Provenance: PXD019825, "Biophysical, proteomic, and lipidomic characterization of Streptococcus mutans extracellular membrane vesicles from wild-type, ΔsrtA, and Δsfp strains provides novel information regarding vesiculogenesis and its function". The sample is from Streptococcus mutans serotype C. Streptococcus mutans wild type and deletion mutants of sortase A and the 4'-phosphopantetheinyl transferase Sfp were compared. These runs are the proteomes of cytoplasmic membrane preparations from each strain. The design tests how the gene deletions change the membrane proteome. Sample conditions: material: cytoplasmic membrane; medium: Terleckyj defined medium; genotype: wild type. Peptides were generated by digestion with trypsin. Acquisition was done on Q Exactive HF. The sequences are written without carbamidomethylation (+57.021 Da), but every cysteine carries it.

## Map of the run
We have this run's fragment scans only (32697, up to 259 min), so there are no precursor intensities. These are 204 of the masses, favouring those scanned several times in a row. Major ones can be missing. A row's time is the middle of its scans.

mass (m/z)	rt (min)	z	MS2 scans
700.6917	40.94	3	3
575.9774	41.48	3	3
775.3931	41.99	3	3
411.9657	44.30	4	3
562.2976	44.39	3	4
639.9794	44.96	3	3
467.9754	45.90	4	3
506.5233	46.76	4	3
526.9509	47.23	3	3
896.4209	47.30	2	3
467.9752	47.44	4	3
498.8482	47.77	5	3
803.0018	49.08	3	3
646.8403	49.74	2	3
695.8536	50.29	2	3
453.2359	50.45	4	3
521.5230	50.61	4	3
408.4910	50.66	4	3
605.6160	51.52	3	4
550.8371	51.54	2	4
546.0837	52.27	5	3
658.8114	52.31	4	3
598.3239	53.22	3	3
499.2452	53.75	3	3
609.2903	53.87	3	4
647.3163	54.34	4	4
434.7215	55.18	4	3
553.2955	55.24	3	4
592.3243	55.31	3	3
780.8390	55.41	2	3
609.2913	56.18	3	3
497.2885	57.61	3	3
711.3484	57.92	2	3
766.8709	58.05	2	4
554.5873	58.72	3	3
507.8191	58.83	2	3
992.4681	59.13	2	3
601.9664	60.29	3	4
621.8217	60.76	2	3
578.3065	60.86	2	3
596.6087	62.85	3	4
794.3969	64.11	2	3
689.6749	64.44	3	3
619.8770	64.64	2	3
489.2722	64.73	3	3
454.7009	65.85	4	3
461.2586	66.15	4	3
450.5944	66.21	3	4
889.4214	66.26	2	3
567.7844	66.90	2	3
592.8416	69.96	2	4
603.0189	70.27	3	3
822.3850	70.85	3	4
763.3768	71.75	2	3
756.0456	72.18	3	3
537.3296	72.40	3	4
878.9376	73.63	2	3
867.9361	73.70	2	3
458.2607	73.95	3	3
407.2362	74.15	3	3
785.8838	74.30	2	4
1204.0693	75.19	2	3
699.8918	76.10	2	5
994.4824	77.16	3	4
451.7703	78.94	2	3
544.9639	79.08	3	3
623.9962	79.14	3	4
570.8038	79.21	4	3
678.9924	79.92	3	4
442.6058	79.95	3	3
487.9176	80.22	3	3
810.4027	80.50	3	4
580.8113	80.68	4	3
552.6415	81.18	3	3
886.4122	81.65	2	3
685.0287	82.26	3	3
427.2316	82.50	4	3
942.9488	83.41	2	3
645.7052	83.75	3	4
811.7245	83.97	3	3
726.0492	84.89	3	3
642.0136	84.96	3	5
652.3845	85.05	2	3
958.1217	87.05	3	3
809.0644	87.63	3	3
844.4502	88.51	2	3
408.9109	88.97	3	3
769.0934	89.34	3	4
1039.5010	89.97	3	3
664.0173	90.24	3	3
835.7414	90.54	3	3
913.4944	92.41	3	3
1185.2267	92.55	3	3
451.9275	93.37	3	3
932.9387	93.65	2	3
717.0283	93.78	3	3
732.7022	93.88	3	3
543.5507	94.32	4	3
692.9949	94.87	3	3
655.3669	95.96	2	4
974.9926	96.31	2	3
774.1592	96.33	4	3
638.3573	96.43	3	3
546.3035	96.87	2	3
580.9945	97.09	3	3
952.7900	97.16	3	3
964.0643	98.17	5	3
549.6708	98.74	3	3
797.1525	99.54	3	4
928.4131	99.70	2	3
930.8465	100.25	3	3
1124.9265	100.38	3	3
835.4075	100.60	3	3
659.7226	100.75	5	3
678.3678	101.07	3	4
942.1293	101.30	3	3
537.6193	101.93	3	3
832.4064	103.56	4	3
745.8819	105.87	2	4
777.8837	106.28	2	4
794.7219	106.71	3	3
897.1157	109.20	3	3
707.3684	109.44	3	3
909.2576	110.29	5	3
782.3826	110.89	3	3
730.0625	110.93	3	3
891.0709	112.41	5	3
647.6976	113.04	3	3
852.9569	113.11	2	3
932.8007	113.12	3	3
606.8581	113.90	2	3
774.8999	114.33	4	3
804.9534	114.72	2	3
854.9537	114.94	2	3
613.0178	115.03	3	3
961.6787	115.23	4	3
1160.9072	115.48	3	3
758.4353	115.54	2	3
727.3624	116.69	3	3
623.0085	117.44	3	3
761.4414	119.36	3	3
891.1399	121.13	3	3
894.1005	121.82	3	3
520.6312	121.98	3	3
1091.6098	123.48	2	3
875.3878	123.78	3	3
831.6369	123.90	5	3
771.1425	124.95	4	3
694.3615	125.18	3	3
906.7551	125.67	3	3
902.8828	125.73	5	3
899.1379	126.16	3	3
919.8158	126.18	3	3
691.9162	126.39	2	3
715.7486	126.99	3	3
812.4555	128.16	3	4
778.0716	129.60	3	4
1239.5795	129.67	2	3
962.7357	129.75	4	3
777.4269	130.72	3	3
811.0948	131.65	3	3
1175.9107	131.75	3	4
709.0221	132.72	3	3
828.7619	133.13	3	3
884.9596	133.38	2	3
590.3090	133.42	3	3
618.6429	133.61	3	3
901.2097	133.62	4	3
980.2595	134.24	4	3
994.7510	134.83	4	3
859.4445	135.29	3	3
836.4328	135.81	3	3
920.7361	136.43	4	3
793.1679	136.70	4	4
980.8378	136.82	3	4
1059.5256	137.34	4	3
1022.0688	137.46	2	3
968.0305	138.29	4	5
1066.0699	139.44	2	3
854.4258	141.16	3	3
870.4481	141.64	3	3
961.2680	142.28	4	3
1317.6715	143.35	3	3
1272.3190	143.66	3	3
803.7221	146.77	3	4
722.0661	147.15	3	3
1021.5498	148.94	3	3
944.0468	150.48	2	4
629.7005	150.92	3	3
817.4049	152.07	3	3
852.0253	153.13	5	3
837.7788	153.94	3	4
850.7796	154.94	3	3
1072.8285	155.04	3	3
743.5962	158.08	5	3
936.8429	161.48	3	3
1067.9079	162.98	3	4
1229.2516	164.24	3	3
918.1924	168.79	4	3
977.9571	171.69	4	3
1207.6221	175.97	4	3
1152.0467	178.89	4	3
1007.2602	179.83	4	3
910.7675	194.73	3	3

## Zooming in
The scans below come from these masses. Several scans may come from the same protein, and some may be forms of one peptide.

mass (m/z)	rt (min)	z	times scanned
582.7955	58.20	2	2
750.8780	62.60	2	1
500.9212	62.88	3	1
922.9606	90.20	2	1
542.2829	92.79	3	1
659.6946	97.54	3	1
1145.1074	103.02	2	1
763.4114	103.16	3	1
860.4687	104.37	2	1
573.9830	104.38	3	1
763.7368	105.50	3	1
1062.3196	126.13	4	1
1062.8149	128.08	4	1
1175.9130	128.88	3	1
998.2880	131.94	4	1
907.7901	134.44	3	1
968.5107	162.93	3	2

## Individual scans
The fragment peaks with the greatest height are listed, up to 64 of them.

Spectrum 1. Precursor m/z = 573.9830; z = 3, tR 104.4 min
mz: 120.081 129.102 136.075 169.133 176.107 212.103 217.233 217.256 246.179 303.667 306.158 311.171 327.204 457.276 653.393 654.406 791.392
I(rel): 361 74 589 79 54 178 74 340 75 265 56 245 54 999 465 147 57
Ions assigned: {"120.081": "immonium F", "129.102": "y1-H2O", "136.075": "immonium Y", "212.103": "int. PN", "246.179": "y2", "311.171": "int. VPN", "327.204": "y6^2+", "457.276": "y4", "653.393": "y6", "791.392": "b7"}
Call: FTSLLNDYLPVPNVK
How sure: 0.90

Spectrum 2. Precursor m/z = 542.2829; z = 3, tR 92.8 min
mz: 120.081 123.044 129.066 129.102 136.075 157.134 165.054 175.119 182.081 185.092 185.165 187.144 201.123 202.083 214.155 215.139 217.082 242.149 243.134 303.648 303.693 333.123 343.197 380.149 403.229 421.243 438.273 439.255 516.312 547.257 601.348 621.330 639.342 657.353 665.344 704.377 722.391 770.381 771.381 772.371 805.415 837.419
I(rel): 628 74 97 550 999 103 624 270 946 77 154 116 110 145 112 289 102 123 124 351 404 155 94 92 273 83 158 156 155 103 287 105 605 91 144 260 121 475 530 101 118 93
Ions assigned: {"136.075": "immonium Y", "175.119": "y1", "217.082": "b2", "380.149": "b3", "403.229": "y3", "516.312": "y4", "704.377": "y6", "805.415": "y7"}
Call: SEYVIEVTGMIVER
How sure: 0.90

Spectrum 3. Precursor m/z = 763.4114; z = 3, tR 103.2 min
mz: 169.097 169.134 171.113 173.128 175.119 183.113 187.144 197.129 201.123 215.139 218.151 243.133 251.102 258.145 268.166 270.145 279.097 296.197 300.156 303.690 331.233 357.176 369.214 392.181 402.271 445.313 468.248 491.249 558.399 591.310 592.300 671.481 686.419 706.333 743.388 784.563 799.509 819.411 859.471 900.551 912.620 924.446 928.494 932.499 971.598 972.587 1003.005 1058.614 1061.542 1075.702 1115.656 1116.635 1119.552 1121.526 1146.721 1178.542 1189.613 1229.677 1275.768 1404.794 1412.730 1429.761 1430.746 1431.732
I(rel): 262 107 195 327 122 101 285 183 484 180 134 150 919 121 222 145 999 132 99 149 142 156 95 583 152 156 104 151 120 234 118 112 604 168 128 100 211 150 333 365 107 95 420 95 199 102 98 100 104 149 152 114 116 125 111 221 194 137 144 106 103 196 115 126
Ions assigned: {"169.097": "int. PA", "171.113": "int. AV", "187.144": "int. TL-CO", "197.129": "int. TL-H2O", "201.123": "y2-NH3", "215.139": "int. TL", "218.151": "y2", "251.102": "a2", "268.166": "int. PAV", "270.145": "int. TPA", "279.097": "b2", "300.156": "int. VAE", "331.233": "y3", "369.214": "int. VTPA", "392.181": "b3", "402.271": "y4", "468.248": "int. PAVAE", "491.249": "b4", "592.300": "b5", "686.419": "y7", "799.509": "y8", "859.471": "b8", "900.551": "y9", "971.598": "y10", "1058.614": "y11", "1115.656": "y12", "1229.677": "y13", "1412.730": "y15-NH3", "1429.761": "y15"}
Call: DYIVTPAVAENGSATLGNLALAK
How sure: 0.99

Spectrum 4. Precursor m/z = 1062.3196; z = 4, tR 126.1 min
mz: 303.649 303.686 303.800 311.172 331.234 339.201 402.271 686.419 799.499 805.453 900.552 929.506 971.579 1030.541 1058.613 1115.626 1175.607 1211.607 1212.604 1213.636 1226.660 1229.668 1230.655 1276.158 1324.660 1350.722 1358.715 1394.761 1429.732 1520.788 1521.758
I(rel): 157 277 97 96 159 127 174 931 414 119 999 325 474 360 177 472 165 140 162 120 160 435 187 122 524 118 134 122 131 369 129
Relative to scan 3, the neutral mass is about 1958.04 Da heavier. The peaks in common include scan 3's y4, y7, y8, y9, y10, y11, y13 and y15.
Ions assigned: {"311.172": "int. VPN", "331.234": "y3", "339.201": "int. PAVA", "402.271": "y4", "686.419": "y7", "799.499": "y8", "900.552": "y9", "971.579": "y10", "1030.541": "b9-H2O", "1058.613": "y11", "1115.626": "y12", "1175.607": "b20^2+", "1211.607": "b10", "1212.604": "b10 13C", "1229.668": "y13", "1324.660": "b11", "1350.722": "b24-H2O^2+", "1358.715": "y14", "1429.732": "y15", "1520.788": "b13"}
Call: EKFTSLLNDYLPVPNVKDYIVTPAVAENGSATLGNLALAK
How sure: 0.90

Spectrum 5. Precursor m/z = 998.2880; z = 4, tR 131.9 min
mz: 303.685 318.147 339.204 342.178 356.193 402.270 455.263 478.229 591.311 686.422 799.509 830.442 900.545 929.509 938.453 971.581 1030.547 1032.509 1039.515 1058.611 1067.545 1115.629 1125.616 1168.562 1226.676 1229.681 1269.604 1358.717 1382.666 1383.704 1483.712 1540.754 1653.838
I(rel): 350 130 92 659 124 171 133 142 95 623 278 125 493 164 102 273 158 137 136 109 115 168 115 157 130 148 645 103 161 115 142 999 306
Compared with scan 3, this peptide measures about 1701.91 Da heavier. The peaks in common include that scan's y4, y7, y8, y9, y10, y11 and y13.
Ions assigned: {"318.147": "b3-H2O", "356.193": "int. GNLA", "402.270": "y4", "686.422": "y7", "799.509": "y8", "900.545": "y9", "971.581": "y10", "1058.611": "y11", "1067.545": "b9", "1115.629": "y12", "1229.681": "y13", "1358.717": "y14"}
Call: FTSLLNDYLPVPDVKDYIVTPAVAENGSATLGNLALAK
How sure: 0.55
Close rivals: FTSLLNDYLPVPNVKDYIVTPAVAENGSATLGNLALAK selected as M+1 (0.35)
Another sequence also explains some of the peaks.

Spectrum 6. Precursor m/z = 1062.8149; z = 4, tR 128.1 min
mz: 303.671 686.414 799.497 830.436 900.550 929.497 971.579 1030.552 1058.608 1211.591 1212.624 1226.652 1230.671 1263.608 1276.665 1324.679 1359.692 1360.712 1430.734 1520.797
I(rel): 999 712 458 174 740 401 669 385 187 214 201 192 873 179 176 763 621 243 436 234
Compared with scan 3, the neutral mass is about 1960.02 Da heavier. Shared peaks include scan 3's y7, y8, y9, y10 and y11.
Ions assigned: {"686.414": "y7", "799.497": "y8", "900.550": "y9", "971.579": "y10", "1030.552": "y39^4+", "1058.608": "y11", "1211.591": "b10", "1230.671": "y13", "1324.679": "b11", "1359.692": "y14", "1430.734": "y15", "1520.797": "b13"}
Call: EKFTSLLNDYLPVPDVKDYIVTPAVAEN(deam)GSATLGNLALAK
How sure: 0.85
Close rivals: anything else (0.15)

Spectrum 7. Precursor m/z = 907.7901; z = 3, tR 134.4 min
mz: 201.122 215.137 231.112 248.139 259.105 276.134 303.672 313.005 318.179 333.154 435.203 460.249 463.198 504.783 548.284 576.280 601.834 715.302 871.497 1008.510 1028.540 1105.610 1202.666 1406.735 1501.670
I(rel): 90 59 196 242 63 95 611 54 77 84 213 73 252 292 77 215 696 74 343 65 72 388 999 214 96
Ions assigned: {"248.139": "a2", "259.105": "b2-NH3", "276.134": "b2", "318.179": "int. GFL", "333.154": "b3", "460.249": "y4", "463.198": "b4-NH3", "504.783": "y10^2+", "576.280": "b5-NH3", "601.834": "y12^2+", "871.497": "y9", "1105.610": "y11", "1202.666": "y12", "1406.735": "y14", "1501.670": "b13-H2O"}
Call: QFGFLLEAMDYGFPPHGGLALGLDR
How sure: 0.90

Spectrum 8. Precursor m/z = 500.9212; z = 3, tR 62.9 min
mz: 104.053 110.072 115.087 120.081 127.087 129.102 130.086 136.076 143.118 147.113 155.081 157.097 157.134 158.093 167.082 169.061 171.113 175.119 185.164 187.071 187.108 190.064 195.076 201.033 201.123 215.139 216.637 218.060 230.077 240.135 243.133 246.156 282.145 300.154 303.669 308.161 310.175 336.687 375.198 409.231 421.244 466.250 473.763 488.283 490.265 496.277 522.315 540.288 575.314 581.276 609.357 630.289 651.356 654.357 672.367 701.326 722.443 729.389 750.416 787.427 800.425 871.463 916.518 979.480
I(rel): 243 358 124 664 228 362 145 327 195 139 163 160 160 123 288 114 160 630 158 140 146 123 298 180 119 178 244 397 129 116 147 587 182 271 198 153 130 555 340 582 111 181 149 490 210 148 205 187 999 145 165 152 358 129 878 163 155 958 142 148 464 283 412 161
Ions assigned: {"127.087": "int. GP-CO", "143.118": "int. GL-CO", "155.081": "int. GP", "158.093": "y1-NH3", "169.061": "int. EG-H2O", "171.113": "int. GL", "175.119": "y1", "187.071": "int. EG", "190.064": "a2", "201.123": "int. SL", "215.139": "int. LE-CO", "218.060": "b2", "243.133": "int. LE", "246.156": "y2", "282.145": "int. LEG-H2O", "300.154": "int. LEG", "336.687": "y6^2+", "375.198": "y3", "488.283": "y4", "575.314": "y5", "630.289": "b6", "654.357": "y6-H2O", "672.367": "y6", "701.326": "b7", "729.389": "y7", "800.425": "y8", "871.463": "y9"}
Call: GCLEGLAAGPSLEAR
How sure: 0.99

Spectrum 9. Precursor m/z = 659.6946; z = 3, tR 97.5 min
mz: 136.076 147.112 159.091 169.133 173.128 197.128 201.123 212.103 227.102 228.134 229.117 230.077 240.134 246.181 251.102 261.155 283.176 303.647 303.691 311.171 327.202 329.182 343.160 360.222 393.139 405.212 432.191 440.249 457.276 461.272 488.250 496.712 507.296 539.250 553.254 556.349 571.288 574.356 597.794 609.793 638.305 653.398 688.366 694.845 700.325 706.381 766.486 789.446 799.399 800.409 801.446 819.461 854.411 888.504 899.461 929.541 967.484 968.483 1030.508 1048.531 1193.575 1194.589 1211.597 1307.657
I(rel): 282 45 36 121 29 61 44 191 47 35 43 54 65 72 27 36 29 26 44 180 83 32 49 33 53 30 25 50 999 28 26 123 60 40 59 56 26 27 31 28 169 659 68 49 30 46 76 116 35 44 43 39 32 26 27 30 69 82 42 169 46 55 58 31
Against scan 1, the neutral mass is about 257.13 Da heavier. Recurring here: that scan's y2, y4, y6 and y6^2+. Shifted by that mass: that scan's b7 to 1048.531 (b9 here).
Ions assigned: {"136.076": "immonium Y", "147.112": "y1", "169.133": "int. PV-CO", "173.128": "int. SL-CO", "197.128": "int. PV", "201.123": "int. SL", "212.103": "int. PN", "228.134": "int. LN", "230.077": "int. ND", "240.134": "b2-H2O", "246.181": "y2", "311.171": "int. VPN", "327.202": "y6^2+", "343.160": "int. LND", "360.222": "y3", "393.139": "int. NDY", "405.212": "b3", "440.249": "y4-NH3", "457.276": "y4", "488.250": "b4-H2O", "507.296": "int. PVPNV", "556.349": "y5", "597.794": "b10-NH3^2+", "653.398": "y6", "688.366": "b6-H2O", "706.381": "b6", "766.486": "y7", "801.446": "b7-H2O", "819.461": "b7", "929.541": "y8", "1030.508": "b9-H2O", "1048.531": "b9", "1193.575": "b10-H2O", "1211.597": "b10", "1307.657": "b11-NH3"}
Call: EKFTSLLNDYLPVPNVK
How sure: 0.99

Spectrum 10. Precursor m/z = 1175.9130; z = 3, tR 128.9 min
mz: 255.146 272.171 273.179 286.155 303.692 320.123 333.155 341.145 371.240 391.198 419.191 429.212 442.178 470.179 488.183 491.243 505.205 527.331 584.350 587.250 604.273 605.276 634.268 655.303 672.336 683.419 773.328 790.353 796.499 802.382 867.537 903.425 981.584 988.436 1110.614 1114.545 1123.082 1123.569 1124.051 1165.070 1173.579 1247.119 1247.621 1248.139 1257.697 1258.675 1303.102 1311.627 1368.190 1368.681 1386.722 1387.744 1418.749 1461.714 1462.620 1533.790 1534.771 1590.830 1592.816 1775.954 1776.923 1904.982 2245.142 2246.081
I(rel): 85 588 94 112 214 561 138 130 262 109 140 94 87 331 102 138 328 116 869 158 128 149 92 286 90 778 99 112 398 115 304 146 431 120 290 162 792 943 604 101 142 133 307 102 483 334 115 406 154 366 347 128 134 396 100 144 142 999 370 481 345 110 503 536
Ions assigned: -
Call: unidentified
Part of the spectrum fits: GQFGDVWIEFTPNEEGKGFEFENAIVGGVVPR [z=3] - y2 272.171, b3 333.155, y3 371.240, b5 505.205, y5 527.331, y6 584.350, b6 604.273, y7 683.419, b7 790.353, y8 796.499, y9 867.537, y10 981.584, y12 1257.697, y15 1590.830, y17 1775.954, y18 1904.982

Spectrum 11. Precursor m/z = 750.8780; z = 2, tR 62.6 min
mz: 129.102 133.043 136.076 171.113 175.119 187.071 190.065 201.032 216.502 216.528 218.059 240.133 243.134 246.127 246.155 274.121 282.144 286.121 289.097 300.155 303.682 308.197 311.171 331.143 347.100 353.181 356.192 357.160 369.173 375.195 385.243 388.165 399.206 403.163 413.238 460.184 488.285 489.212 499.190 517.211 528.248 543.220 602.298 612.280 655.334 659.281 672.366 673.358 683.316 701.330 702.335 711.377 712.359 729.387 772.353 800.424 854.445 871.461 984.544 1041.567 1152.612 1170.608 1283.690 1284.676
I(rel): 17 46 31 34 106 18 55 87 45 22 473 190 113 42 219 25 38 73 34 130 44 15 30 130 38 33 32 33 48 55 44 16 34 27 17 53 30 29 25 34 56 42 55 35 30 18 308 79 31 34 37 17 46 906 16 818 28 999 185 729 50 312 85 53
The same neutral mass as scan 8, at another charge and at about the same time. Recurring here: scan 8's y1, y2, y3, y4, y6, y7, y8 and y9.
Ions assigned: {"133.043": "immonium C(cam)", "171.113": "int. GL", "175.119": "y1", "187.071": "int. EG", "190.065": "a2", "218.059": "b2", "243.134": "int. LE", "246.127": "int. CL-CO", "246.155": "y2", "274.121": "int. CL", "282.144": "int. LEG-H2O", "300.155": "int. LEG", "331.143": "b3", "356.192": "y7-H2O^2+", "375.195": "y3", "403.163": "int. CLE", "413.238": "int. LEGL", "460.184": "b4", "488.285": "y4", "489.212": "a5", "517.211": "b5", "612.280": "b6-H2O", "655.334": "y6-NH3", "672.366": "y6", "683.316": "b7-H2O", "701.330": "b7", "711.377": "y7-H2O", "712.359": "y7-NH3", "729.387": "y7", "800.424": "y8", "871.461": "y9", "984.544": "y10", "1041.567": "y11", "1170.608": "y12", "1283.690": "y13"}
Call: GCLEGLAAGPSLEAR
How sure: 0.99

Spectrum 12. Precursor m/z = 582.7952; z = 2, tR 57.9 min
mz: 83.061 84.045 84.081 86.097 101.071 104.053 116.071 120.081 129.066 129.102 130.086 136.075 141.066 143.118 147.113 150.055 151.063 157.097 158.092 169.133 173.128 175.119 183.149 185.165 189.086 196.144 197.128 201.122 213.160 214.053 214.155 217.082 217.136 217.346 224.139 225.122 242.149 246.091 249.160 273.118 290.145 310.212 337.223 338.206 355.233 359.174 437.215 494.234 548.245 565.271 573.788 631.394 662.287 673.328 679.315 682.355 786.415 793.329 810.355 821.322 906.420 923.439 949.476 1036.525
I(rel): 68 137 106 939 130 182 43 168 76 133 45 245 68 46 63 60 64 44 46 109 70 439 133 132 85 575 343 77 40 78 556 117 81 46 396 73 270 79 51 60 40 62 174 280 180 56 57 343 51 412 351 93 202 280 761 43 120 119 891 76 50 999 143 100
Ions assigned: {"84.045": "immonium Q-NH3", "86.097": "immonium L/I", "101.071": "a1", "104.053": "immonium M", "120.081": "immonium F", "129.066": "int. AG", "158.092": "y1-NH3", "175.119": "y1", "214.155": "a2", "224.139": "b2-H2O", "225.122": "b2-NH3", "242.149": "b2", "246.091": "int. MN", "273.118": "y2-NH3", "290.145": "y2", "337.223": "b3-H2O", "338.206": "b3-NH3", "355.233": "b3", "359.174": "int. LMN", "437.215": "y3", "494.234": "y4", "548.245": "y5-NH3", "565.271": "y5", "573.788": "parent-H2O^2+", "662.287": "y6-NH3", "679.315": "y6", "793.329": "y7-NH3", "810.355": "y7", "906.420": "y8-NH3", "923.439": "y8", "1036.525": "y9"}
Call: QLLMNAGFDR
How sure: 0.99

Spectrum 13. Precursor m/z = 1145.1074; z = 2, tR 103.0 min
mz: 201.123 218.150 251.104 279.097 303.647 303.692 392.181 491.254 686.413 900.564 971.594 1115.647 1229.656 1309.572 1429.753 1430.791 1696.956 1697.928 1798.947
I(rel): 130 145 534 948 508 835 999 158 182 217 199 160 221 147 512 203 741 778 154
Ions assigned: {"201.123": "y2-NH3", "218.150": "y2", "251.104": "a2", "279.097": "b2", "392.181": "b3", "491.254": "b4", "686.413": "y7", "900.564": "y9", "971.594": "y10", "1115.647": "y12", "1429.753": "y15", "1696.956": "y18"}
Call: DYIVTPAVAENGSATLGNLALAK selected as M+1
How sure: 0.75
Close rivals: DYIVTPAVAEN(deam)GSATLGNLALAK (0.15)
The 1 Da shift has two readings: isotope or deamidation.

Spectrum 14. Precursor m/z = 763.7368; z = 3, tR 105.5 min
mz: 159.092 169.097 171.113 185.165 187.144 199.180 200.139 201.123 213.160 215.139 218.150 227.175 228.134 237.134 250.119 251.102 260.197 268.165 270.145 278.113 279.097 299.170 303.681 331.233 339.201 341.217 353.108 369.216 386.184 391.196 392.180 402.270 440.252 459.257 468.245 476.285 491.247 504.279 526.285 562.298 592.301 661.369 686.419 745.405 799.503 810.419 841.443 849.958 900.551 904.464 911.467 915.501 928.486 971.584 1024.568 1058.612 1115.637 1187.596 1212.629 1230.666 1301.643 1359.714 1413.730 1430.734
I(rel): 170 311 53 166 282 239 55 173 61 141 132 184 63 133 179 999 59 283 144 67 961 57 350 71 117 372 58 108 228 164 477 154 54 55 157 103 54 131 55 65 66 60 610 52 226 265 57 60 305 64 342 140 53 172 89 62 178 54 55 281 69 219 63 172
Against scan 3, the neutral mass is about 0.98 Da heavier. Recurring here: scan 3's y3, y4, y7, y8, y9, y10, y11 and y12. Moved by the same mass: scan 3's y13 to 1230.666, y15 to 1430.734.
Ions assigned: {"169.097": "int. PA", "171.113": "int. AV", "185.165": "int. IV-CO", "187.144": "int. TL-CO", "200.139": "y2-H2O", "201.123": "y2-NH3", "213.160": "int. IV", "215.139": "int. TL", "218.150": "y2", "228.134": "int. NL", "251.102": "a2", "268.165": "int. PAV", "270.145": "int. TPA", "279.097": "b2", "299.170": "int. NLA", "331.233": "y3", "339.201": "int. PAVA", "392.180": "b3", "402.270": "y4", "468.245": "int. PAVAE", "491.247": "b4", "592.301": "b5", "686.419": "y7", "799.503": "y8", "841.443": "b8-H2O", "900.551": "y9", "971.584": "y10", "1058.612": "y11", "1115.637": "y12", "1230.666": "y13", "1359.714": "y14", "1413.730": "y15-NH3", "1430.734": "y15"}
Call: DYIVTPAVAEN(deam)GSATLGNLALAK
How sure: 0.99

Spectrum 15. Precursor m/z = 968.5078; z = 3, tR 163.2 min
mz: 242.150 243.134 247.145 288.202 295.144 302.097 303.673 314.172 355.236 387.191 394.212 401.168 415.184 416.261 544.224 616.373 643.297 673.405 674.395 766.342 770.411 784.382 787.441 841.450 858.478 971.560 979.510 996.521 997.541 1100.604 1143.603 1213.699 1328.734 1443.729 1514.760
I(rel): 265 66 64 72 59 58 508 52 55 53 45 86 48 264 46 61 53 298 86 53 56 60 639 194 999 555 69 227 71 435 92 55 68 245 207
Ions assigned: {"242.150": "b2", "243.134": "int. LE", "247.145": "int. VF", "288.202": "y2", "295.144": "int. FF", "302.097": "int. ADD", "314.172": "int. LEA", "355.236": "b3", "394.212": "int. VFF", "401.168": "int. VADD", "415.184": "int. ADDL", "416.261": "y4", "616.373": "y6", "673.405": "y7", "770.411": "y8-NH3", "784.382": "b7", "787.441": "y8", "841.450": "y9-NH3", "858.478": "y9", "971.560": "y10", "979.510": "b9-NH3", "996.521": "b9", "1100.604": "y11", "1143.603": "b10", "1213.699": "y12", "1328.734": "y13", "1443.729": "y14", "1514.760": "y15"}
Call: LQLEANDLVFFVADDLEIANGSLGALR
How sure: 0.99

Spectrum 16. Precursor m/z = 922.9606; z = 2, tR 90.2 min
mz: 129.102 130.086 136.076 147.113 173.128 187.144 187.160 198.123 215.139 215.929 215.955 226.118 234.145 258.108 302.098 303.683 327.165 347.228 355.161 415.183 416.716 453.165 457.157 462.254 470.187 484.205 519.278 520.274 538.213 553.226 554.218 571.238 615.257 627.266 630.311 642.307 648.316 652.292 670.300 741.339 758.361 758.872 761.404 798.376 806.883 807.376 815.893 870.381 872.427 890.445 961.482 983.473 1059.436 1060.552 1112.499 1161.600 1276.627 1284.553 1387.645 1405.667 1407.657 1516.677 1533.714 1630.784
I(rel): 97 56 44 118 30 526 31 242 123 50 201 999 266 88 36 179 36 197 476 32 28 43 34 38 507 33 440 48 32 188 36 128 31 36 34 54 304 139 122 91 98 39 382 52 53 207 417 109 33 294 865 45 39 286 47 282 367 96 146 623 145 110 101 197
Ions assigned: {"129.102": "y1-H2O", "130.086": "y1-NH3", "147.113": "y1", "187.144": "a2", "198.123": "int. PQ-CO", "215.139": "b2", "226.118": "int. PQ", "234.145": "y2", "258.108": "int. QE", "302.098": "int. EGD", "347.228": "y3", "355.161": "int. PQE", "415.183": "int. LEGD", "462.254": "y4", "470.187": "int. PQED", "519.278": "y5", "571.238": "int. PQEDT", "630.311": "y6-H2O", "648.316": "y6", "670.300": "int. PQEDTV", "758.361": "y14-H2O^2+", "761.404": "y7", "806.883": "y15-H2O^2+", "807.376": "y15-NH3^2+", "815.893": "y15^2+", "872.427": "y16^2+", "890.445": "y8", "961.482": "y9", "1060.552": "y10", "1161.600": "y11", "1276.627": "y12", "1405.667": "y13", "1533.714": "y14", "1630.784": "y15"}
Call: TLPQEDTVAELEGDLSK
How sure: 0.99

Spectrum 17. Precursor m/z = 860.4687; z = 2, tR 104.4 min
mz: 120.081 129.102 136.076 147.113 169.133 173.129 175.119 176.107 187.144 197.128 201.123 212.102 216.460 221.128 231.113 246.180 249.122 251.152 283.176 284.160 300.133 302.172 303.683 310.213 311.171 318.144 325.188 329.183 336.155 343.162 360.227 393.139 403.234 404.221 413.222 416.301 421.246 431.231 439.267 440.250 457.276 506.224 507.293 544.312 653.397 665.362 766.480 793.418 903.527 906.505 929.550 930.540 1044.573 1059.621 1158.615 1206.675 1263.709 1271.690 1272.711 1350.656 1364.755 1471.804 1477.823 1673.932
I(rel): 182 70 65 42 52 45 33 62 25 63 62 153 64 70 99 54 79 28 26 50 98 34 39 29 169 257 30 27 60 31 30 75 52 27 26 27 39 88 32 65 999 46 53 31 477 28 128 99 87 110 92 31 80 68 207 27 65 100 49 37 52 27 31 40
Same neutral mass as scan 1, at another charge and at about the same time. Recurring here: scan 1's y2, y4 and y6.
Ions assigned: {"120.081": "immonium F", "129.102": "y1-H2O", "136.076": "immonium Y", "147.113": "y1", "169.133": "int. PV-CO", "173.129": "int. SL-CO", "197.128": "int. PV", "201.123": "int. SL", "212.102": "int. PN", "221.128": "a2", "231.113": "b2-H2O", "246.180": "y2", "249.122": "b2", "284.160": "int. TSL-H2O", "302.172": "int. TSL", "310.213": "int. LPV", "311.171": "int. VPN", "318.144": "b3-H2O", "336.155": "b3", "343.162": "int. LND", "360.227": "y3", "393.139": "int. NDY", "431.231": "b4-H2O", "439.267": "y4-H2O", "440.250": "y4-NH3", "457.276": "y4", "506.224": "int. LNDY", "507.293": "int. PVPNV", "544.312": "b5-H2O", "653.397": "y6", "766.480": "y7", "929.550": "y8", "1044.573": "y9", "1158.615": "y10", "1271.690": "y11", "1471.804": "y13"}
Call: FTSLLNDYLPVPNVK
How sure: 0.99

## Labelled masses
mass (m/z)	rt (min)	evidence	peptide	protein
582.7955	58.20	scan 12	QLLMNAGFDR	aspS2
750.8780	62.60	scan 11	GCLEGLAAGPSLEAR	scrK
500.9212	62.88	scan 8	GCLEGLAAGPSLEAR	scrK
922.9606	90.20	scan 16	TLPQEDTVAELEGDLSK	aspS2
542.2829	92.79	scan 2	SEYVIEVTGMIVER	aspS2
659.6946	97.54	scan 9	EKFTSLLNDYLPVPNVK	a variant or close relative of scrK
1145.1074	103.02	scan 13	DYIVTPAVAENGSATLGNLALAK selected as M+1 (uncertain)	scrK
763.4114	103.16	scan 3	DYIVTPAVAENGSATLGNLALAK	scrK
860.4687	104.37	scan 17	FTSLLNDYLPVPNVK	a variant or close relative of scrK
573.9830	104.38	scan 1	FTSLLNDYLPVPNVK	a variant or close relative of scrK
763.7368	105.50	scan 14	DYIVTPAVAEN(deam)GSATLGNLALAK	scrK
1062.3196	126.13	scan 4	EKFTSLLNDYLPVPNVKDYIVTPAVAENGSATLGNLALAK	a variant or close relative of scrK
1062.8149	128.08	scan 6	EKFTSLLNDYLPVPDVKDYIVTPAVAEN(deam)GSATLGNLALAK	scrK
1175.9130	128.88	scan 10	unlabelled	-
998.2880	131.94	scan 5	FTSLLNDYLPVPDVKDYIVTPAVAENGSATLGNLALAK (uncertain)	scrK, if the peptide is right
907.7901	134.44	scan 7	QFGFLLEAMDYGFPPHGGLALGLDR	aspS2
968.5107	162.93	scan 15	LQLEANDLVFFVADDLEIANGSLGALR	aspS2

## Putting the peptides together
- Scans 1, 3, 4, 6, 8, 9, 11, 13, 14 and 17: 6 peptides of Fructokinase (scrK, Q07211) or of its close relatives. Scan 5 may belong here too.
- Scans 2, 7, 12, 15 and 16: 5 peptides of Aspartate--tRNA ligase 2 (aspS2, Q8DRV9). These scans cover residues 68-81, 202-211, 378-404, 447-463 and 508-532 of its 589 residues.